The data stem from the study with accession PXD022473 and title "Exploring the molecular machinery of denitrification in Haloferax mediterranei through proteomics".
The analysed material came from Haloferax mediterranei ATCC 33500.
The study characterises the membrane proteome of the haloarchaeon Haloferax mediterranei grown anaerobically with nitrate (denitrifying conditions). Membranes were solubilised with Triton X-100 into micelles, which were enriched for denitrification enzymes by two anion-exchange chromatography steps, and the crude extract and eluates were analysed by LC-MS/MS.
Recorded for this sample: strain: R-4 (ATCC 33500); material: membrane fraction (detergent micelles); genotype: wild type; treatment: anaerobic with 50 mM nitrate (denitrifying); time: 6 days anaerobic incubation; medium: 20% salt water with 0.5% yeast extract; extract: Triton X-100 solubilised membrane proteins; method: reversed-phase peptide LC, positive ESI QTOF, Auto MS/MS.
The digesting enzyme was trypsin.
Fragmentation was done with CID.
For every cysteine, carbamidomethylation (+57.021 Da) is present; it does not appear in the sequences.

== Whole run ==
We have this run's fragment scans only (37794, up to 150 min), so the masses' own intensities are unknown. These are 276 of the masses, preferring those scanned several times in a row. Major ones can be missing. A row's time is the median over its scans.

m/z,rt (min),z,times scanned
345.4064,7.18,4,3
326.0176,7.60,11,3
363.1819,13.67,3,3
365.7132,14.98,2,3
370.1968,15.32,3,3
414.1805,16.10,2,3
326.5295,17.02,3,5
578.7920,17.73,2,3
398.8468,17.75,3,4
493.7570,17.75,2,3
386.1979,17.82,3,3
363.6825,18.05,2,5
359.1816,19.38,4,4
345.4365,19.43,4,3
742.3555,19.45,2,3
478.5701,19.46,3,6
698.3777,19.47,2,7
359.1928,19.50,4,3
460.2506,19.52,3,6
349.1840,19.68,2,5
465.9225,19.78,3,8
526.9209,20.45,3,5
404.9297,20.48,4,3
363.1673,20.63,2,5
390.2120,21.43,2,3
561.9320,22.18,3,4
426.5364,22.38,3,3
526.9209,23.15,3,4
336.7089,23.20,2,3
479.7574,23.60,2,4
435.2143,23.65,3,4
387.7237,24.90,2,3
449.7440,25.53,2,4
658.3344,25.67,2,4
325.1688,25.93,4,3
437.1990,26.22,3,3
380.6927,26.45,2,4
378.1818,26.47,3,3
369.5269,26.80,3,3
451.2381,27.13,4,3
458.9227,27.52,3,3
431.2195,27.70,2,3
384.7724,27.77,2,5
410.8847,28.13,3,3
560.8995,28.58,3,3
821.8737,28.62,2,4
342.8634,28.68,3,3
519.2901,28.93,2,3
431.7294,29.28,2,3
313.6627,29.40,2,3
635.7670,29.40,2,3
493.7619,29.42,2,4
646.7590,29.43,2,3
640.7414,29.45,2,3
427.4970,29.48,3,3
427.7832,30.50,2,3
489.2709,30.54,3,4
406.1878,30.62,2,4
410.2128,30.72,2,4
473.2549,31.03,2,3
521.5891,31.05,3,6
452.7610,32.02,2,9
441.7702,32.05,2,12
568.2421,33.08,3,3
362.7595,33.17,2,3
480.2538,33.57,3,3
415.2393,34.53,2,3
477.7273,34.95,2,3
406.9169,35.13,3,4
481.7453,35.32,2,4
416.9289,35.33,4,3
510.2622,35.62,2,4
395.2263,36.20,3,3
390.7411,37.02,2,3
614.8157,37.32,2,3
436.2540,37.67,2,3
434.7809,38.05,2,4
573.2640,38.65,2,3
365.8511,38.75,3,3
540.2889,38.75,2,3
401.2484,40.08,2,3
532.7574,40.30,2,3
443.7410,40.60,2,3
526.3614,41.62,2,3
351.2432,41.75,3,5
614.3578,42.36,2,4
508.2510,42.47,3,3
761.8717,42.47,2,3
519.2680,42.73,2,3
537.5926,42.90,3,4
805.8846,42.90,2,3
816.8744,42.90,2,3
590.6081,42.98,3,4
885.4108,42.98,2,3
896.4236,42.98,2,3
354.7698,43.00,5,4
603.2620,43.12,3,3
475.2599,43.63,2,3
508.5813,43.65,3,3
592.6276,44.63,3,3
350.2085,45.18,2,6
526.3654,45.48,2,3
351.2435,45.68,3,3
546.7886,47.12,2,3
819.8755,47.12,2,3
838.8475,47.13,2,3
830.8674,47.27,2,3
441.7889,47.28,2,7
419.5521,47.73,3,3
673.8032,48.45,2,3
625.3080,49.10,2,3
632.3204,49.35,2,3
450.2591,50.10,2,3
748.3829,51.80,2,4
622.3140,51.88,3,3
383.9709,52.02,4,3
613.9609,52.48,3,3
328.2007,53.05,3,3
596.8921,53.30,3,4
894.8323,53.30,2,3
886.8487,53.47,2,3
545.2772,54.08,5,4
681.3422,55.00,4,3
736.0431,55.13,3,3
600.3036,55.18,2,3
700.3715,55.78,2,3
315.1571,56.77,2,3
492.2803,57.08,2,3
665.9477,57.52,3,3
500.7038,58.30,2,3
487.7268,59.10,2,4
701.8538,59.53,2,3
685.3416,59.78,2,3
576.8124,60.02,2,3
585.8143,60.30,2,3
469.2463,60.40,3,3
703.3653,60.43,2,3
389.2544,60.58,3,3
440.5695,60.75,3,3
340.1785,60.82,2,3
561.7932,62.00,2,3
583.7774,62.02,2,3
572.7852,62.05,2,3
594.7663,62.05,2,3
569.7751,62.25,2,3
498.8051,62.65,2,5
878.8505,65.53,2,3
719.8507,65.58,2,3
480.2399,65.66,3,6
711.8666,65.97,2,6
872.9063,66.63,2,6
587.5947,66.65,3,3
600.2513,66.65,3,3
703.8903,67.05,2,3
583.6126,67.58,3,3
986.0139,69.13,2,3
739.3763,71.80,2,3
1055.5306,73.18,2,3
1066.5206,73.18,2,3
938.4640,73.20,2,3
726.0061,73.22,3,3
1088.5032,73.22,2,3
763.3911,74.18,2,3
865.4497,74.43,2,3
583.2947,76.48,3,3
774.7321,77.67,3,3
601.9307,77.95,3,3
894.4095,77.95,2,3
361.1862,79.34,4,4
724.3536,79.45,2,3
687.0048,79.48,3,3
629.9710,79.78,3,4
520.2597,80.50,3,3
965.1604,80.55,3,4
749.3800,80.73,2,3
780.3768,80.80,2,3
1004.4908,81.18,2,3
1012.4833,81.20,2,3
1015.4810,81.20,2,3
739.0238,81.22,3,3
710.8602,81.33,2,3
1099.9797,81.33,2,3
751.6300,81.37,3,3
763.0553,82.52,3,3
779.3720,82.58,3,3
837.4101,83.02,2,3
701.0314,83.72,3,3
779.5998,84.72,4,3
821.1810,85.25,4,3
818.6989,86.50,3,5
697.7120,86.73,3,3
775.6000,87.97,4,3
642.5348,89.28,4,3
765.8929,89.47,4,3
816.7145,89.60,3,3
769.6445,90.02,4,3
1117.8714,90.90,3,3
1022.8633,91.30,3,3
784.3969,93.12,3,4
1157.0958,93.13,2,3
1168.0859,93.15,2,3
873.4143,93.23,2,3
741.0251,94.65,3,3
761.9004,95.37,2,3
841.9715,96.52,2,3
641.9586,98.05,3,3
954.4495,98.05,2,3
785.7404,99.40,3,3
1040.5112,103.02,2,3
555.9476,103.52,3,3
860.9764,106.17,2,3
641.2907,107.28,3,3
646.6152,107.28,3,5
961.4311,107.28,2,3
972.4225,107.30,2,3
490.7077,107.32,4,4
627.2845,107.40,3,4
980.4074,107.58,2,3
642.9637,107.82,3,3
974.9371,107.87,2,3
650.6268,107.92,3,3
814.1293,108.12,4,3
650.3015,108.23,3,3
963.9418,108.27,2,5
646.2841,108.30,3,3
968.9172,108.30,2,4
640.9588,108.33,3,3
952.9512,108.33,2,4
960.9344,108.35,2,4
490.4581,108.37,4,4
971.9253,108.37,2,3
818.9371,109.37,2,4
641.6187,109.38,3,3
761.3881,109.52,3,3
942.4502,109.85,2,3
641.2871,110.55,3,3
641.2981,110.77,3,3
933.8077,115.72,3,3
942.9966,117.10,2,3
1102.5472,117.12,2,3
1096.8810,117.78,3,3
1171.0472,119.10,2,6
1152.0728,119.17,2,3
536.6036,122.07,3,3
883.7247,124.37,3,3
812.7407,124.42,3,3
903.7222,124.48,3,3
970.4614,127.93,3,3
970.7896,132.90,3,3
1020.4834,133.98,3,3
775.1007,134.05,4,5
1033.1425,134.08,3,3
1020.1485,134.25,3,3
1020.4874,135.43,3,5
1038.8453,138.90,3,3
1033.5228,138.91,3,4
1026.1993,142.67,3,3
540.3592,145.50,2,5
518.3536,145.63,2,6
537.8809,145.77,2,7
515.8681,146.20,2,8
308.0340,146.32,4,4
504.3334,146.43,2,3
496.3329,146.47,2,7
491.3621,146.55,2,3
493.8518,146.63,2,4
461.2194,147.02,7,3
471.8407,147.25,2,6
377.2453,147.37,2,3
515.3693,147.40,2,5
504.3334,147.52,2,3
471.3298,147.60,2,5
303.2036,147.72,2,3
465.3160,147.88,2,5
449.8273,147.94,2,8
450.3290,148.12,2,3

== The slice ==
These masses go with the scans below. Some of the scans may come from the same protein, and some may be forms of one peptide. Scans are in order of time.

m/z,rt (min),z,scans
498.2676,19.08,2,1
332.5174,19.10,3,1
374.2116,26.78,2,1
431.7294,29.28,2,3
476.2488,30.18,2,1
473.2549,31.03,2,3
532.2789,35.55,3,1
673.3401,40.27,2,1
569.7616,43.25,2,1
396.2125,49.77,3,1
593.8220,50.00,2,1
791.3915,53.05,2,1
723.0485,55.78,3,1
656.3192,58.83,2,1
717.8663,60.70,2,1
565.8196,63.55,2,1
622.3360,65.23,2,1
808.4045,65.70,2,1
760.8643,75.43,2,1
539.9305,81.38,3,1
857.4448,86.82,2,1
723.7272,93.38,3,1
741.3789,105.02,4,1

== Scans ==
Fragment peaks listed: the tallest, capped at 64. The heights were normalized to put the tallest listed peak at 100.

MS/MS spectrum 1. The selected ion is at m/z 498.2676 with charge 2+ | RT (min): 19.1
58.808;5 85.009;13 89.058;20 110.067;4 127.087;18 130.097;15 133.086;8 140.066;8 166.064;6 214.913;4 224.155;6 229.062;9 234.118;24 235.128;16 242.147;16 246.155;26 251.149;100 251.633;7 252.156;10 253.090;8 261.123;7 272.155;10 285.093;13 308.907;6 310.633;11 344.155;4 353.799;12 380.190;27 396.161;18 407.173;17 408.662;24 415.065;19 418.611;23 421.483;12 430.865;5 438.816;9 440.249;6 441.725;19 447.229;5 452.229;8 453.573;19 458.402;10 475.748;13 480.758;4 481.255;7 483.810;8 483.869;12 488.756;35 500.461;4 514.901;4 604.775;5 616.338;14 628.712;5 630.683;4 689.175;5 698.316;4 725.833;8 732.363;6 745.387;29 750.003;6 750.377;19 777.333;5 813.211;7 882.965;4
Assigned peaks: 251.149 b2; 745.387 y7; 380.190 b3; 246.155 y2; 441.725 y8^2; 750.377 b7; 616.338 y6; 732.363 b7-18; 344.155 y3-17
Hits:
1. LHEAIADAR, 0.95

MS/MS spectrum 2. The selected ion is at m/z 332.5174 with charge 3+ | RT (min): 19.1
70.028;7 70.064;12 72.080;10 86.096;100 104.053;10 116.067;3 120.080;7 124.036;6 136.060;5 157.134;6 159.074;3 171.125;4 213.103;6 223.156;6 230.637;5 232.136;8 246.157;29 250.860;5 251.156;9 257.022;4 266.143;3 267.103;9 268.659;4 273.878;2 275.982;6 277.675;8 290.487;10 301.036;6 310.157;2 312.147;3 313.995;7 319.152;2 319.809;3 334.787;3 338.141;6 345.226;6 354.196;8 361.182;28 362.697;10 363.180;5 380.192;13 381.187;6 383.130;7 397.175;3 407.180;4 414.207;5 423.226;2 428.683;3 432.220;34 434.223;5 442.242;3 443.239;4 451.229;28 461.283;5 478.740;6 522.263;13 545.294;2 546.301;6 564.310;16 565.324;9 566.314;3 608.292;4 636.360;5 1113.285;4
Assigned peaks: 86.096 immonium L/I; 432.220 y4; 246.157 y2; 451.229 b4; 361.182 y3; 564.310 b5; 380.192 b3; 223.156 a2; 546.301 b5-18; 414.207 y4-18
Hits:
1. LHEAIADAR, 0.95

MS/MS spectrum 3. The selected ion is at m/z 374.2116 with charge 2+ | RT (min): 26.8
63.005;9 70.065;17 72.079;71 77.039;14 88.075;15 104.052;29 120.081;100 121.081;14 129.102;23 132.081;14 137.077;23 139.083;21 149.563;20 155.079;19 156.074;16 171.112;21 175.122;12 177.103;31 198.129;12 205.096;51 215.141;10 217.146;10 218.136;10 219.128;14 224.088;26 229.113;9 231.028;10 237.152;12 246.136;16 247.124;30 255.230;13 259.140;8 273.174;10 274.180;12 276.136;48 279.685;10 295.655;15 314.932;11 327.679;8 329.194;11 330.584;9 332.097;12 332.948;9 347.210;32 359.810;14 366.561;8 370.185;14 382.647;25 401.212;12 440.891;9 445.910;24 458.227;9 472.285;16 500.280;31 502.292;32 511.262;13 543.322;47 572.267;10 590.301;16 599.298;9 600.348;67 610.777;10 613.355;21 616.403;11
Assigned peaks: 120.081 immonium F; 72.079 immonium V; 600.348 y6; 205.096 b2; 276.136 b3; 543.322 y5; 177.103 a2; 70.065 immonium P; 472.285 y4; 175.122 y1; 259.140 y2-17
Hits:
1. FGAVPTR, 0.85
2. something else, 0.15

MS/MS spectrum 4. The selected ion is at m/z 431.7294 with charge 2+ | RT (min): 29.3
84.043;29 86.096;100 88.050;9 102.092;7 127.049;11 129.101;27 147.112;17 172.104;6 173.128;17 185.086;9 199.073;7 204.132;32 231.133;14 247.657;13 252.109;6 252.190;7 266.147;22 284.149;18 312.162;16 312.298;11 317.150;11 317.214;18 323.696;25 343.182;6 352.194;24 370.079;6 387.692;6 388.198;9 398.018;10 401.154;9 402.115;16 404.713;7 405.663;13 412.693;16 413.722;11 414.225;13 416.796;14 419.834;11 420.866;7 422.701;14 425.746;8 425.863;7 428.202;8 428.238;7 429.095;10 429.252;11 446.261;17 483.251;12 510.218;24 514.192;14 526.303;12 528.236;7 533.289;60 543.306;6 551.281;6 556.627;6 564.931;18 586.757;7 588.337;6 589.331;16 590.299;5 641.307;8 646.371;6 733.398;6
Assigned peaks: 86.096 immonium L/I; 533.289 y5; 204.132 y2; 84.043 immonium E-18; 129.101 y1-18; 323.696 y6^2; 317.214 y3; 147.112 y1; 446.261 y4; 641.307 b6-18; 199.073 b2-18; 428.238 y4-18; 528.236 b5-18; 646.371 y6; 733.398 y7
Hits:
1. ESLSELGK, 0.99

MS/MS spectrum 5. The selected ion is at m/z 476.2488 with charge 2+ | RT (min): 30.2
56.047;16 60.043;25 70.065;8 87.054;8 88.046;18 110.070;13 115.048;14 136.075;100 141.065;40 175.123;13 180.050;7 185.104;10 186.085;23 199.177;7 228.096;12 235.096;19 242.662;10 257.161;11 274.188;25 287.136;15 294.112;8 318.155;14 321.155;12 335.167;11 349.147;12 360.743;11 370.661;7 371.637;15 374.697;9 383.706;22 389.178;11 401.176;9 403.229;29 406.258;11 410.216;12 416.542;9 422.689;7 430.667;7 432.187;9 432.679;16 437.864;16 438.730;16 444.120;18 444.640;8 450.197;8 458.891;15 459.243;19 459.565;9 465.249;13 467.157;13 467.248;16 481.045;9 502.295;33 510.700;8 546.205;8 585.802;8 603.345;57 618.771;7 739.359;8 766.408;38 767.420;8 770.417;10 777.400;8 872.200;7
Assigned peaks: 136.075 immonium Y; 603.345 y5; 766.408 y6; 502.295 y4; 403.229 y3; 274.188 y2; 186.085 b3; 383.706 y6^2; 467.248 precursor-18^2; 438.730 y8-18^2; 115.048 b2; 410.216 y7-18^2; 321.155 a4; 349.147 b4; 257.161 y2-17; 374.697 y6-18^2; 432.187 b5-18; 87.054 a2; 450.197 b5
Hits:
1. GGAYTVEVR, 0.99

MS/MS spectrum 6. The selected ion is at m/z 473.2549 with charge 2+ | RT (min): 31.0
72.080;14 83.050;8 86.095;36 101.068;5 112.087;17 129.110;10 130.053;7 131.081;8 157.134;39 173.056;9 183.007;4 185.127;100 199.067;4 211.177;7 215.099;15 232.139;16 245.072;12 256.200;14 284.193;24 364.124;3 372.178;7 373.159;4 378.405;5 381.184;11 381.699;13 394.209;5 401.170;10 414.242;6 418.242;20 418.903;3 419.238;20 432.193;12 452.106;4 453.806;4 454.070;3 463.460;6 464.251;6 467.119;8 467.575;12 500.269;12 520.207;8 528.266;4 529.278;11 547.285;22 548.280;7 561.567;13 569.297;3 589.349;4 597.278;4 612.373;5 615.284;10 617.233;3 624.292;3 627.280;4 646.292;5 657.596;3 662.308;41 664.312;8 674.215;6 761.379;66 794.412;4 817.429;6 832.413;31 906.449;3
Assigned peaks: 185.127 b2; 761.379 y7; 662.308 y6; 157.134 a2; 86.095 immonium L/I; 832.413 y8; 284.193 b3; 547.285 y5; 418.242 y4; 112.087 immonium R-17; 232.139 y2; 256.200 a3; 72.080 immonium V; 500.269 a5; 529.278 y5-18; 464.251 precursor-18^2; 528.266 b5; 597.278 b6-18
Hits:
1. LAVDESVGR, 0.99

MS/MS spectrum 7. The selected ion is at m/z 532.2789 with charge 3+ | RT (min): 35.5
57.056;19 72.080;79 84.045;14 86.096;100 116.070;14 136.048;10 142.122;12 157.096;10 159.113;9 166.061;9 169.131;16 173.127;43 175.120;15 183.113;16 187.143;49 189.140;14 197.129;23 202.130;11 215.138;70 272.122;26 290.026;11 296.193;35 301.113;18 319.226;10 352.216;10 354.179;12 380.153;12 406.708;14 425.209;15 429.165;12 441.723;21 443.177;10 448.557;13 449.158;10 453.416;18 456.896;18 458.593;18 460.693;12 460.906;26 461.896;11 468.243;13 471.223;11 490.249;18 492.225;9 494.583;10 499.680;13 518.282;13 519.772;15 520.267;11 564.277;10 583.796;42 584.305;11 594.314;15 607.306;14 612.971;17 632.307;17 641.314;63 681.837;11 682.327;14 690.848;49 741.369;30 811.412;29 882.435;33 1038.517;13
Assigned peaks: 86.096 immonium L/I; 72.080 immonium V; 215.138 b2; 641.314 y13^2; 187.143 a2; 690.848 y14^2; 583.796 y12^2; 296.193 b3-18; 882.435 y8; 741.369 y15^2; 811.412 y7; 272.122 int(VN[Deamidated]G); 197.129 b2-18; 441.723 y8^2; 301.113 int(N[Deamidated]GAG); 632.307 y13-18^2; 519.772 y10^2; 175.120 y1; 682.327 y14-17^2; 84.045 immonium E-18; 1038.517 y10; 468.243 b5-18; 681.837 y14-18^2; 157.096 int(GV); 494.583 y15^3
Hits:
1. ITVN[Deamidated]GAGVAPHSESVR, 0.99

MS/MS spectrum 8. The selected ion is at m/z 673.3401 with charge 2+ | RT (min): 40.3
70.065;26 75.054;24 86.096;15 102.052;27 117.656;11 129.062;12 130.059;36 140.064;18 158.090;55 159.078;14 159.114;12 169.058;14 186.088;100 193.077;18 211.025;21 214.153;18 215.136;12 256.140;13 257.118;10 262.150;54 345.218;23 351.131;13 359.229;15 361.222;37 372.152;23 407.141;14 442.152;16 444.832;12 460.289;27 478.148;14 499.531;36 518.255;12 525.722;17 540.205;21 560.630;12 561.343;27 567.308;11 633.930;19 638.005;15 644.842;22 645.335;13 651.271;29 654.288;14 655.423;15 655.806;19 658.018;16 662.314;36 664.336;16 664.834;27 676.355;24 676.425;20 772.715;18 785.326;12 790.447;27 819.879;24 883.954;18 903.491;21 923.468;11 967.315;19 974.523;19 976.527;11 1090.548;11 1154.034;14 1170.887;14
Assigned peaks: 186.088 b2; 158.090 a2; 262.150 y2; 361.222 y3; 561.343 y5; 460.289 y4; 664.834 precursor-17^2; 676.355 y6; 372.152 b4; 903.491 y8; 540.205 b6-17; 974.523 y9; 664.336 precursor-18^2; 86.096 immonium L/I; 169.058 b2-17
Hits:
1. GQADANLDTVVSR, 0.99

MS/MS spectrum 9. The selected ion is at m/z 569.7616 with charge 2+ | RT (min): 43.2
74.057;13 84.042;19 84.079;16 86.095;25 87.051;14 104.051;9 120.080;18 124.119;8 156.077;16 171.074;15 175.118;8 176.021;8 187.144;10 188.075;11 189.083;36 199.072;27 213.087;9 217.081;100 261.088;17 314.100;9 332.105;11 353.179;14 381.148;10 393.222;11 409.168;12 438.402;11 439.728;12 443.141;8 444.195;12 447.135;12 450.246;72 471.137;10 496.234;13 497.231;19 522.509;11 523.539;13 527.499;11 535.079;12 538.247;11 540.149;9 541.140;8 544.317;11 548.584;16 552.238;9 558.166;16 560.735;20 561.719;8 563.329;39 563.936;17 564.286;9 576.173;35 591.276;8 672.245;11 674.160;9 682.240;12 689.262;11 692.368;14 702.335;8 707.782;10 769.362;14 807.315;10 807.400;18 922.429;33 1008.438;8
Assigned peaks: 217.081 b2; 450.246 y4; 563.329 y5; 189.083 a2; 576.173 b5; 922.429 y8; 199.072 b2-18; 86.095 immonium L/I; 120.080 immonium F; 807.400 y7; 558.166 b5-18; 692.368 y6; 447.135 b4; 332.105 b3; 689.262 b6; 393.222 y3; 314.100 b3-18; 175.118 y1
Hits:
1. DTDDEIGAFR, 0.90

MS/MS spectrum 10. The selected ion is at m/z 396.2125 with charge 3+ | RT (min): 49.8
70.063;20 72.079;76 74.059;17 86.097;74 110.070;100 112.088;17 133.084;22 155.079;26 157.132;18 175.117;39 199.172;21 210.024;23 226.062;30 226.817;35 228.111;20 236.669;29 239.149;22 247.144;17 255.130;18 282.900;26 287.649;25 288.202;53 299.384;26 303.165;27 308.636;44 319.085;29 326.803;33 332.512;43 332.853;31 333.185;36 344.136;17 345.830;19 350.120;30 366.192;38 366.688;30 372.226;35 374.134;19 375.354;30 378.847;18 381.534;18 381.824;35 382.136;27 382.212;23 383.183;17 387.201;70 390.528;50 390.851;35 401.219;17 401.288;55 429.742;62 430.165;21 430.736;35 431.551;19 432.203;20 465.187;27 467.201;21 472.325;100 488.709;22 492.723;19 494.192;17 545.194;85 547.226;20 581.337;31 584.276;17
Assigned peaks: 472.325 y4; 110.070 immonium H; 545.194 b4; 72.079 immonium V; 86.097 immonium L/I; 401.288 y3; 288.202 y2; 175.117 y1; 236.669 y4^2; 382.136 int(HED); 430.165 b3; 112.088 immonium R-17
Hits:
1. YHEDVAALIR, 0.99

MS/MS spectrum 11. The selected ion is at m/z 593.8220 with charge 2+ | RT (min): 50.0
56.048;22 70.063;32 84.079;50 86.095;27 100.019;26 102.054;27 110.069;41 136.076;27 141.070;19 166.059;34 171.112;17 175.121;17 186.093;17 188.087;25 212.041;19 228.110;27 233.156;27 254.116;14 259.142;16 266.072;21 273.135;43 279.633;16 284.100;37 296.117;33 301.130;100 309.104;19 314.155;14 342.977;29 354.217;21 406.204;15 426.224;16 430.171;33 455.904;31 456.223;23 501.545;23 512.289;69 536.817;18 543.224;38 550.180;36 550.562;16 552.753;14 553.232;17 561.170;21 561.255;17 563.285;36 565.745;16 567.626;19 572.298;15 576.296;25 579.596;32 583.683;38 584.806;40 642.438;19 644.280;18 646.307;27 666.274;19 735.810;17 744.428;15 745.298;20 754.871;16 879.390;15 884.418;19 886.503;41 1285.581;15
Assigned peaks: 301.130 b2; 512.289 y9^2; 273.135 a2; 110.069 immonium H; 886.503 y8; 584.806 precursor-18^2; 430.171 b3; 136.076 immonium Y; 86.095 immonium L/I; 642.438 y6; 644.280 b5; 175.121 y1
Hits:
1. YHEDVAALIR, 0.90

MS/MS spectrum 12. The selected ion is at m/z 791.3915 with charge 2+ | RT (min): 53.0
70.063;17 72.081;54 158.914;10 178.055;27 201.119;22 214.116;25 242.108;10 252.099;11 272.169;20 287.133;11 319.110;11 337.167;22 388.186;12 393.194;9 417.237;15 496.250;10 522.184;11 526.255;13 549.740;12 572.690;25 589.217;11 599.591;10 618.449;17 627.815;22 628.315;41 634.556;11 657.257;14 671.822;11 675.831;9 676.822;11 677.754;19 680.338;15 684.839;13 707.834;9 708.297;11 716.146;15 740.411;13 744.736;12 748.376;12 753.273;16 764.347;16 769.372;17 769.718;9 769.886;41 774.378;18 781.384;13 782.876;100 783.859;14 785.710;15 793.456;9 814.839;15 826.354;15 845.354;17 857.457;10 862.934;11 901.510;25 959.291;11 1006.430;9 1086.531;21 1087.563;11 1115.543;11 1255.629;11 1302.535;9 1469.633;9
Assigned peaks: 782.876 precursor-17^2; 72.081 immonium V; 214.116 b2; 627.815 y11^2; 1086.531 y9; 70.063 immonium P; 417.237 y3; 826.354 b8; 684.839 y12^2; 287.133 y2-17; 708.297 b7-17; 496.250 b5; 857.457 y7; 675.831 y12-18^2
Hits:
1. VNNPANDTPELLER, 0.90

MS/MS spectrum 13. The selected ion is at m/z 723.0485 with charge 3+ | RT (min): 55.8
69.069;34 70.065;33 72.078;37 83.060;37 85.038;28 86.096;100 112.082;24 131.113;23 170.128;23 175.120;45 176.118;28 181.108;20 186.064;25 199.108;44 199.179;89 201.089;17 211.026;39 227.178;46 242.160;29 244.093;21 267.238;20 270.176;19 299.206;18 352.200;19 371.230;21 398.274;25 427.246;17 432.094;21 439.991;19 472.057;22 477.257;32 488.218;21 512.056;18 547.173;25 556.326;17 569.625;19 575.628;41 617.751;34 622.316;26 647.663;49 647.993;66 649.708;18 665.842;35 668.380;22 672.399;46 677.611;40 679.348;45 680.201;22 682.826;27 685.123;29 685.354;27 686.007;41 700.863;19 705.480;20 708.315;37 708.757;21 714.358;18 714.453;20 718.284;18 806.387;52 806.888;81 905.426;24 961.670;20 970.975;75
Assigned peaks: 86.096 immonium L/I; 199.179 a2; 806.888 y15^2 isotope; 970.975 y18^2; 806.387 y15^2; 227.178 b2; 175.120 y1; 665.842 y12^2; 70.065 immonium P; 622.316 y11^2; 556.326 b5
Hits:
1. ILSELGSHSSALSLNDRPDR, 0.90

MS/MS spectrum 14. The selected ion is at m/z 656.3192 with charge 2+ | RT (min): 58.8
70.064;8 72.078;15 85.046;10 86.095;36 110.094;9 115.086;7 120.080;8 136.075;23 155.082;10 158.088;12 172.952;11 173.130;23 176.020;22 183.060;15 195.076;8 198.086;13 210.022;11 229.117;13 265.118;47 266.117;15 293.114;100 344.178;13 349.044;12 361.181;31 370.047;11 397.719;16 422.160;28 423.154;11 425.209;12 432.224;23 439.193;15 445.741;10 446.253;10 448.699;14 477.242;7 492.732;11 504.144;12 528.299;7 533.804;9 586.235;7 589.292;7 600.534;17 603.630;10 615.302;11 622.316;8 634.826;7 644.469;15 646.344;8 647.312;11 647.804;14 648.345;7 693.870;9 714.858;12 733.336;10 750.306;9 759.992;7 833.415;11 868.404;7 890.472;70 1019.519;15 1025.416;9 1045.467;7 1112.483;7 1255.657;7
Assigned peaks: 293.114 b2; 890.472 y8; 265.118 a2; 86.095 immonium L/I; 361.181 y3; 422.160 b3; 432.224 y4; 136.075 immonium Y; 1019.519 y9; 647.804 precursor-17^2; 647.312 precursor-18^2; 445.741 y8^2; 120.080 immonium F; 70.064 immonium P; 646.344 y6
Hits:
1. YEEPFTLAGER, 0.99

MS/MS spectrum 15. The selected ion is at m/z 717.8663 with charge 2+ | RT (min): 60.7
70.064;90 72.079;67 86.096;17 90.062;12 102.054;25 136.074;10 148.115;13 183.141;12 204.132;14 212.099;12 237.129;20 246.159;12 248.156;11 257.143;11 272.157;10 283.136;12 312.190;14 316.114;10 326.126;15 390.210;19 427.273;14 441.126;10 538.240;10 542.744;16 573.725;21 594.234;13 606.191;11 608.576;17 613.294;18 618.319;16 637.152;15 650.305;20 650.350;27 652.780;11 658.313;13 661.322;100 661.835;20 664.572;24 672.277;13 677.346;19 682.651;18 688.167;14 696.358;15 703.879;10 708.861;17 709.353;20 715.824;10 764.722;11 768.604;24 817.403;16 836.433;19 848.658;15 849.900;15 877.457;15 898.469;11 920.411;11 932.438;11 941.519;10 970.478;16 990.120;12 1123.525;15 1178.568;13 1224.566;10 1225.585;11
Assigned peaks: 661.322 y12^2; 70.064 immonium P; 102.054 immonium E; 709.353 precursor-17^2; 390.210 y3; 836.433 y7; 86.096 immonium L/I; 708.861 precursor-18^2; 618.319 y5; 817.403 b8; 1123.525 y10; 312.190 b3; 932.438 b9; 1224.566 y11
Hits:
1. LPTGETFADITNR, 0.99

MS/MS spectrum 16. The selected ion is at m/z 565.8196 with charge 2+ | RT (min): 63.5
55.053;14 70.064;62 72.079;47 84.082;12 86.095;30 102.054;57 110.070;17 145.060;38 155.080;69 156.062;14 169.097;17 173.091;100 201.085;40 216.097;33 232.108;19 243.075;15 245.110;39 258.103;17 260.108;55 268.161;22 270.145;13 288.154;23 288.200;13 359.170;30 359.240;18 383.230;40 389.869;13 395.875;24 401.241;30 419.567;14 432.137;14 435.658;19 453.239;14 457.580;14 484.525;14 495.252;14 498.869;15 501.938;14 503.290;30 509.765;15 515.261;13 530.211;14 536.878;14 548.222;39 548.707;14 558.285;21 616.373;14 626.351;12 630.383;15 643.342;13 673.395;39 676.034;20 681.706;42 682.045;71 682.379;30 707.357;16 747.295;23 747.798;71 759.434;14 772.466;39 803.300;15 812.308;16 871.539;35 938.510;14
Assigned peaks: 260.108 b2; 72.079 immonium V; 772.466 y8; 673.395 y7; 871.539 y9; 359.170 b3; 503.290 y5; 86.095 immonium L/I; 232.108 a2; 938.510 b10-18; 616.373 y6; 515.261 b5
Hits:
1. VCVVGLGTLGR, 0.99

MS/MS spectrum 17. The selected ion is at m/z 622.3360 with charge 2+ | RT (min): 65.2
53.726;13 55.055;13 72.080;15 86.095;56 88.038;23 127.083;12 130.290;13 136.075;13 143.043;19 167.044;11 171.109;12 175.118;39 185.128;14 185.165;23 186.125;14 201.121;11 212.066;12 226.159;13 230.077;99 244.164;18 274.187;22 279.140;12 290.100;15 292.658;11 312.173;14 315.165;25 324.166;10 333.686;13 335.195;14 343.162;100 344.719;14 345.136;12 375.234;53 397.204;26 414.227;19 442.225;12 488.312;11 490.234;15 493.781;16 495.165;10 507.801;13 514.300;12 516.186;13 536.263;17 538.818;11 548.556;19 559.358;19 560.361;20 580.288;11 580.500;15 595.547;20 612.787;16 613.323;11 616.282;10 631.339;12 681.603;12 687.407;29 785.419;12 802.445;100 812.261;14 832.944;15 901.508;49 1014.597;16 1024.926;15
Assigned peaks: 343.162 b3; 802.445 y7; 230.077 b2; 86.095 immonium L/I; 375.234 y3; 901.508 y8; 175.118 y1; 687.407 y6; 315.165 a3; 88.038 a1; 274.187 y2; 559.358 y5; 1014.597 y9; 72.080 immonium V; 185.128 int(AL); 507.801 y9^2; 442.225 b4; 785.419 y7-17; 212.066 b2-18; 488.312 y4; 201.121 int(TV); 613.323 precursor-18^2
Hits:
1. DNLVDQALTVR, 0.99

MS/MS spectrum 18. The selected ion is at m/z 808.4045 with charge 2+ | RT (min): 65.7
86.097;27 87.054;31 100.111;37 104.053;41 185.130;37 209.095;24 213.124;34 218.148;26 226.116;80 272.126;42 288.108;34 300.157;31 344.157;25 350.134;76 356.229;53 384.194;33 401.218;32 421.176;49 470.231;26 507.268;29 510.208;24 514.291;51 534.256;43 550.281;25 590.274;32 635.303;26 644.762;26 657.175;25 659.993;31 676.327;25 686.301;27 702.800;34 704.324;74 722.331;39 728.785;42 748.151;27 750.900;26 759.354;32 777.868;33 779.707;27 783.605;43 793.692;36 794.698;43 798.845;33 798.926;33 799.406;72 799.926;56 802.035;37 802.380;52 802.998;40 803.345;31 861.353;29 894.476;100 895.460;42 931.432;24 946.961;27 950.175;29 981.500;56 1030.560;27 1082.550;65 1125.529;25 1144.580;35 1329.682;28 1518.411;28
Assigned peaks: 894.476 y8; 350.134 b3; 704.324 b7-18; 799.406 precursor-18^2; 1082.550 y10; 981.500 y9; 514.291 y4; 421.176 b4; 534.256 b5; 722.331 b7; 384.194 y3-17; 401.218 y3; 300.157 int(DAL); 86.097 immonium L/I; 635.303 b6
Hits:
1. SFDALTSPPADLPER, 0.99

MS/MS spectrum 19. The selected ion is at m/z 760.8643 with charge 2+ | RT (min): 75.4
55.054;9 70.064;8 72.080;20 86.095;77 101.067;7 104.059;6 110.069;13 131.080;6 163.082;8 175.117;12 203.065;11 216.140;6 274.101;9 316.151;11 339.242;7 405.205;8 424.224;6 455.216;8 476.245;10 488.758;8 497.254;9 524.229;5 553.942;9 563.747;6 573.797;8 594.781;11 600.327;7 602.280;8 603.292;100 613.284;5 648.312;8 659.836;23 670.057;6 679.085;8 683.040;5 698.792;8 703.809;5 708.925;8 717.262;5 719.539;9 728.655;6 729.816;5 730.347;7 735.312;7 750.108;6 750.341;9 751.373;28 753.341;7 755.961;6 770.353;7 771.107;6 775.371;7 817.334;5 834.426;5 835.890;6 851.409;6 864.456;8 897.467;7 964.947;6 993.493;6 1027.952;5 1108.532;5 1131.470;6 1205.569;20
Assigned peaks: 603.292 y10^2; 86.095 immonium L/I; 751.373 y6; 659.836 y11^2; 1205.569 y10; 175.117 y1; 203.065 b2; 594.781 y10-17^2; 316.151 b3; 476.245 y4; 497.254 y8^2; 405.205 y3; 864.456 y7; 70.064 immonium P; 602.280 int(PDELF); 770.353 b7; 424.224 y7-17^2; 993.493 y8; 1108.532 y9
Hits:
1. SDLPDELFQATER, 0.99

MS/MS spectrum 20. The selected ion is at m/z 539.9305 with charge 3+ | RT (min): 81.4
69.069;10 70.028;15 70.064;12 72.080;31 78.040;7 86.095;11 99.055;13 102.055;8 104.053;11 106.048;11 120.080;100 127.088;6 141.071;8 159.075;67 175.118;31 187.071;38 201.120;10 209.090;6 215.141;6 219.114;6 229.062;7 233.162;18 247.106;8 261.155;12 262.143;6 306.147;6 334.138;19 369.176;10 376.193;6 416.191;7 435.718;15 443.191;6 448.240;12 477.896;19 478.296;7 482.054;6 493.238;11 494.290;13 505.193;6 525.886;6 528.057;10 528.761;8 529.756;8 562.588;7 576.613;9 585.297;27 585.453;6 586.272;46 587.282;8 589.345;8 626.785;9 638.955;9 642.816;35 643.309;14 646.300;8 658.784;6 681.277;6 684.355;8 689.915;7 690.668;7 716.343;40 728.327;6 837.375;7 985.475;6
Assigned peaks: 120.080 immonium F; 159.075 a2; 586.272 y9^2; 716.343 y11^2; 187.071 b2; 642.816 y10^2; 175.118 y1; 72.080 immonium V; 585.297 y4; 477.896 y11^3; 334.138 b3; 435.718 y6^2; 448.240 y3; 493.238 y7^2; 86.095 immonium L/I; 528.761 y8^2; 684.355 y5; 306.147 a3; 985.475 y7; 219.114 int(AF)
Hits:
1. DAFLDADWVHCIR, 0.90

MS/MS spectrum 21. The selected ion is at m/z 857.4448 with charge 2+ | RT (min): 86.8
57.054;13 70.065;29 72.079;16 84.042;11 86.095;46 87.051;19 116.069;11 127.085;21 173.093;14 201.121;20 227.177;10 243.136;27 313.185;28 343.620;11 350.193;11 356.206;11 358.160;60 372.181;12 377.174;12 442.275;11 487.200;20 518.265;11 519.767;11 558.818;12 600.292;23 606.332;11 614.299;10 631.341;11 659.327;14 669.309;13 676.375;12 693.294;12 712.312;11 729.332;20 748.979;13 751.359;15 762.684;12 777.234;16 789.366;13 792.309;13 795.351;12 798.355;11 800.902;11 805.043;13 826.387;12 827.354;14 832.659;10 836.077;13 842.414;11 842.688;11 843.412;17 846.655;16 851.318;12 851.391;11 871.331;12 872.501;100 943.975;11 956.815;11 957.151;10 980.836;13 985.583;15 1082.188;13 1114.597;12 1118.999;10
Assigned peaks: 872.501 y8; 358.160 b3; 86.095 immonium L/I; 70.065 immonium P; 243.136 b2; 600.292 b5; 729.332 b6; 487.200 int(EDLE); 72.079 immonium V; 985.583 y9; 676.375 y6; 442.275 y4; 842.414 b7; 800.902 y14^2
Hits:
1. LEDLEEIPVAYGLPR, 0.90

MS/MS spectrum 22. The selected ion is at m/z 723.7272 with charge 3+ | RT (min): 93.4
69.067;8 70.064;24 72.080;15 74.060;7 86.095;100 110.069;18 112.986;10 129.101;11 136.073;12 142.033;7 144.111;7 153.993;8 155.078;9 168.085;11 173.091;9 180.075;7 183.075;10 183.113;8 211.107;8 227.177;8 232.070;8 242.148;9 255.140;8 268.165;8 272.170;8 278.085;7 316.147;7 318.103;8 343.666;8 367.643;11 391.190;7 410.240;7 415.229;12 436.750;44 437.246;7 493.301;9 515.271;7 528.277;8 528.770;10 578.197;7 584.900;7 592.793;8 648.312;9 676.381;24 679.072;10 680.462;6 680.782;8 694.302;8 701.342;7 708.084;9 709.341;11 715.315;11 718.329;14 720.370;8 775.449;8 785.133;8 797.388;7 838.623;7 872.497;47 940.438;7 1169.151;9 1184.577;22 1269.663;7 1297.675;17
Compared with scan 21, this peptide measures about 455.28 Da heavier. The peaks in common include that scan's y6 and y8. Shifted by that mass: scan 21's b7 to 1297.675 (b11 here).
Assigned peaks: 86.095 immonium L/I; 872.497 y8; 436.750 y8^2; 676.381 y6; 70.064 immonium P; 1184.577 b10; 1297.675 b11; 72.080 immonium V; 136.073 immonium Y; 493.301 y9^2; 528.277 b9^2; 272.170 y2; 775.449 y7; 268.165 int(PVA); 592.793 b10^2; 1269.663 a11
Hits:
1. ALDRLEDLEEIPVAYGLPR, 0.90

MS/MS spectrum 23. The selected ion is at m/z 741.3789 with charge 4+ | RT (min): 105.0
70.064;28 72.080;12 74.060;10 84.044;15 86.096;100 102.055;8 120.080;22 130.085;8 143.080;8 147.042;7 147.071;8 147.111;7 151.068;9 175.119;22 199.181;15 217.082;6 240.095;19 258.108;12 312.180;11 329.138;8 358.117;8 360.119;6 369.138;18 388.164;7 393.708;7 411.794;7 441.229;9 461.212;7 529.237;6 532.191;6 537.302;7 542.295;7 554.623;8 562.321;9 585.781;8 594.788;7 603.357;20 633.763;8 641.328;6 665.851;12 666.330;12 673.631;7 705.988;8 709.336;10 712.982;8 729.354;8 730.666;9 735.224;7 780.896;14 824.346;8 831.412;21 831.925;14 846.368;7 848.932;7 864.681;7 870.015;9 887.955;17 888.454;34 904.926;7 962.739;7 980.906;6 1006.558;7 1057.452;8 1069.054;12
Assigned peaks: 86.096 immonium L/I; 888.454 y15^2 isotope; 70.064 immonium P; 120.080 immonium F; 175.119 y1; 831.412 y14^2; 240.095 b2-18; 369.138 b3-18; 887.955 y15^2; 84.044 immonium E-18; 780.896 y13^2; 665.851 y11^2; 258.108 b2; 312.180 y2; 74.060 immonium T; 562.321 y4; 554.623 y14^3; 102.055 a1; 217.082 int(SE)
Hits:
1. EQEPLETFTIITTEPNDLISELHHR, 0.90

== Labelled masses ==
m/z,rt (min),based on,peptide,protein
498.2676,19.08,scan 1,LHEAIADAR,ddh
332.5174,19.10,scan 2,LHEAIADAR,ddh
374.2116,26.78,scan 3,FGAVPTR,SOS response-associated peptidase (I3R572)
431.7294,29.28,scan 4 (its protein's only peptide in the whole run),ESLSELGK,Bacteriocin (I3R6M0) (rests on one peptide)
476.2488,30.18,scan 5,GGAYTVEVR,Uncharacterized protein (I3R6B7)
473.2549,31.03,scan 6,LAVDESVGR,ddh
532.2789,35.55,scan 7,ITVN[Deamidated]GAGVAPHSESVR,Uncharacterized protein (I3R6B7)
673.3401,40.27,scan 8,GQADANLDTVVSR,Uncharacterized protein (I3R6B7)
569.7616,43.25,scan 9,DTDDEIGAFR,Uncharacterized protein (I3R6B7)
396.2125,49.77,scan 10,YHEDVAALIR,ddh
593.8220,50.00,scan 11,YHEDVAALIR,ddh
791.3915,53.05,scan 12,VNNPANDTPELLER,SOS response-associated peptidase (I3R572)
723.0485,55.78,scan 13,ILSELGSHSSALSLNDRPDR,Uncharacterized protein (I3R6B7)
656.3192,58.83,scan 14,YEEPFTLAGER,ddh
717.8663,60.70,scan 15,LPTGETFADITNR,Uncharacterized protein (I3R6B7)
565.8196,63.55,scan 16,VCVVGLGTLGR,ddh
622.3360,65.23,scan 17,DNLVDQALTVR,Uncharacterized protein (I3R6B7)
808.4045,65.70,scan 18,SFDALTSPPADLPER,Uncharacterized protein (I3R6B7)
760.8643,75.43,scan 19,SDLPDELFQATER,Uncharacterized protein (I3R6B7)
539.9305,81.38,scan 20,DAFLDADWVHCIR,ddh
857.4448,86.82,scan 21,LEDLEEIPVAYGLPR,Uncharacterized protein (I3R6B7)
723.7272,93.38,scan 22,ALDRLEDLEEIPVAYGLPR,Uncharacterized protein (I3R6B7)
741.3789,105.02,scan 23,EQEPLETFTIITTEPNDLISELHHR,SOS response-associated peptidase (I3R572)

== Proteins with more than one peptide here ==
- Scans 1, 2, 6, 10, 11, 14, 16 and 20: 6 peptides of D-2-hydroxyacid dehydrogenase (ddh, Q2VEQ7). These scans cover residues 6-14, 54-66, 127-148, 183-191 and 282-291 of its 308 residues.
- Scans 3, 12 and 23: 3 peptides of SOS response-associated peptidase (HFX_1676, I3R572). These scans cover residues 18-24, 152-176 and 218-231 of its 234 residues.
- Scans 5, 7, 8, 9, 13, 15, 17, 18, 19, 21 and 22: 11 peptides of Uncharacterized protein (HFX_2086, I3R6B7). These scans cover residues 192-211, 215-246, 276-301, 464-479, 547-565, 677-689 and 702-714 of its 732 residues.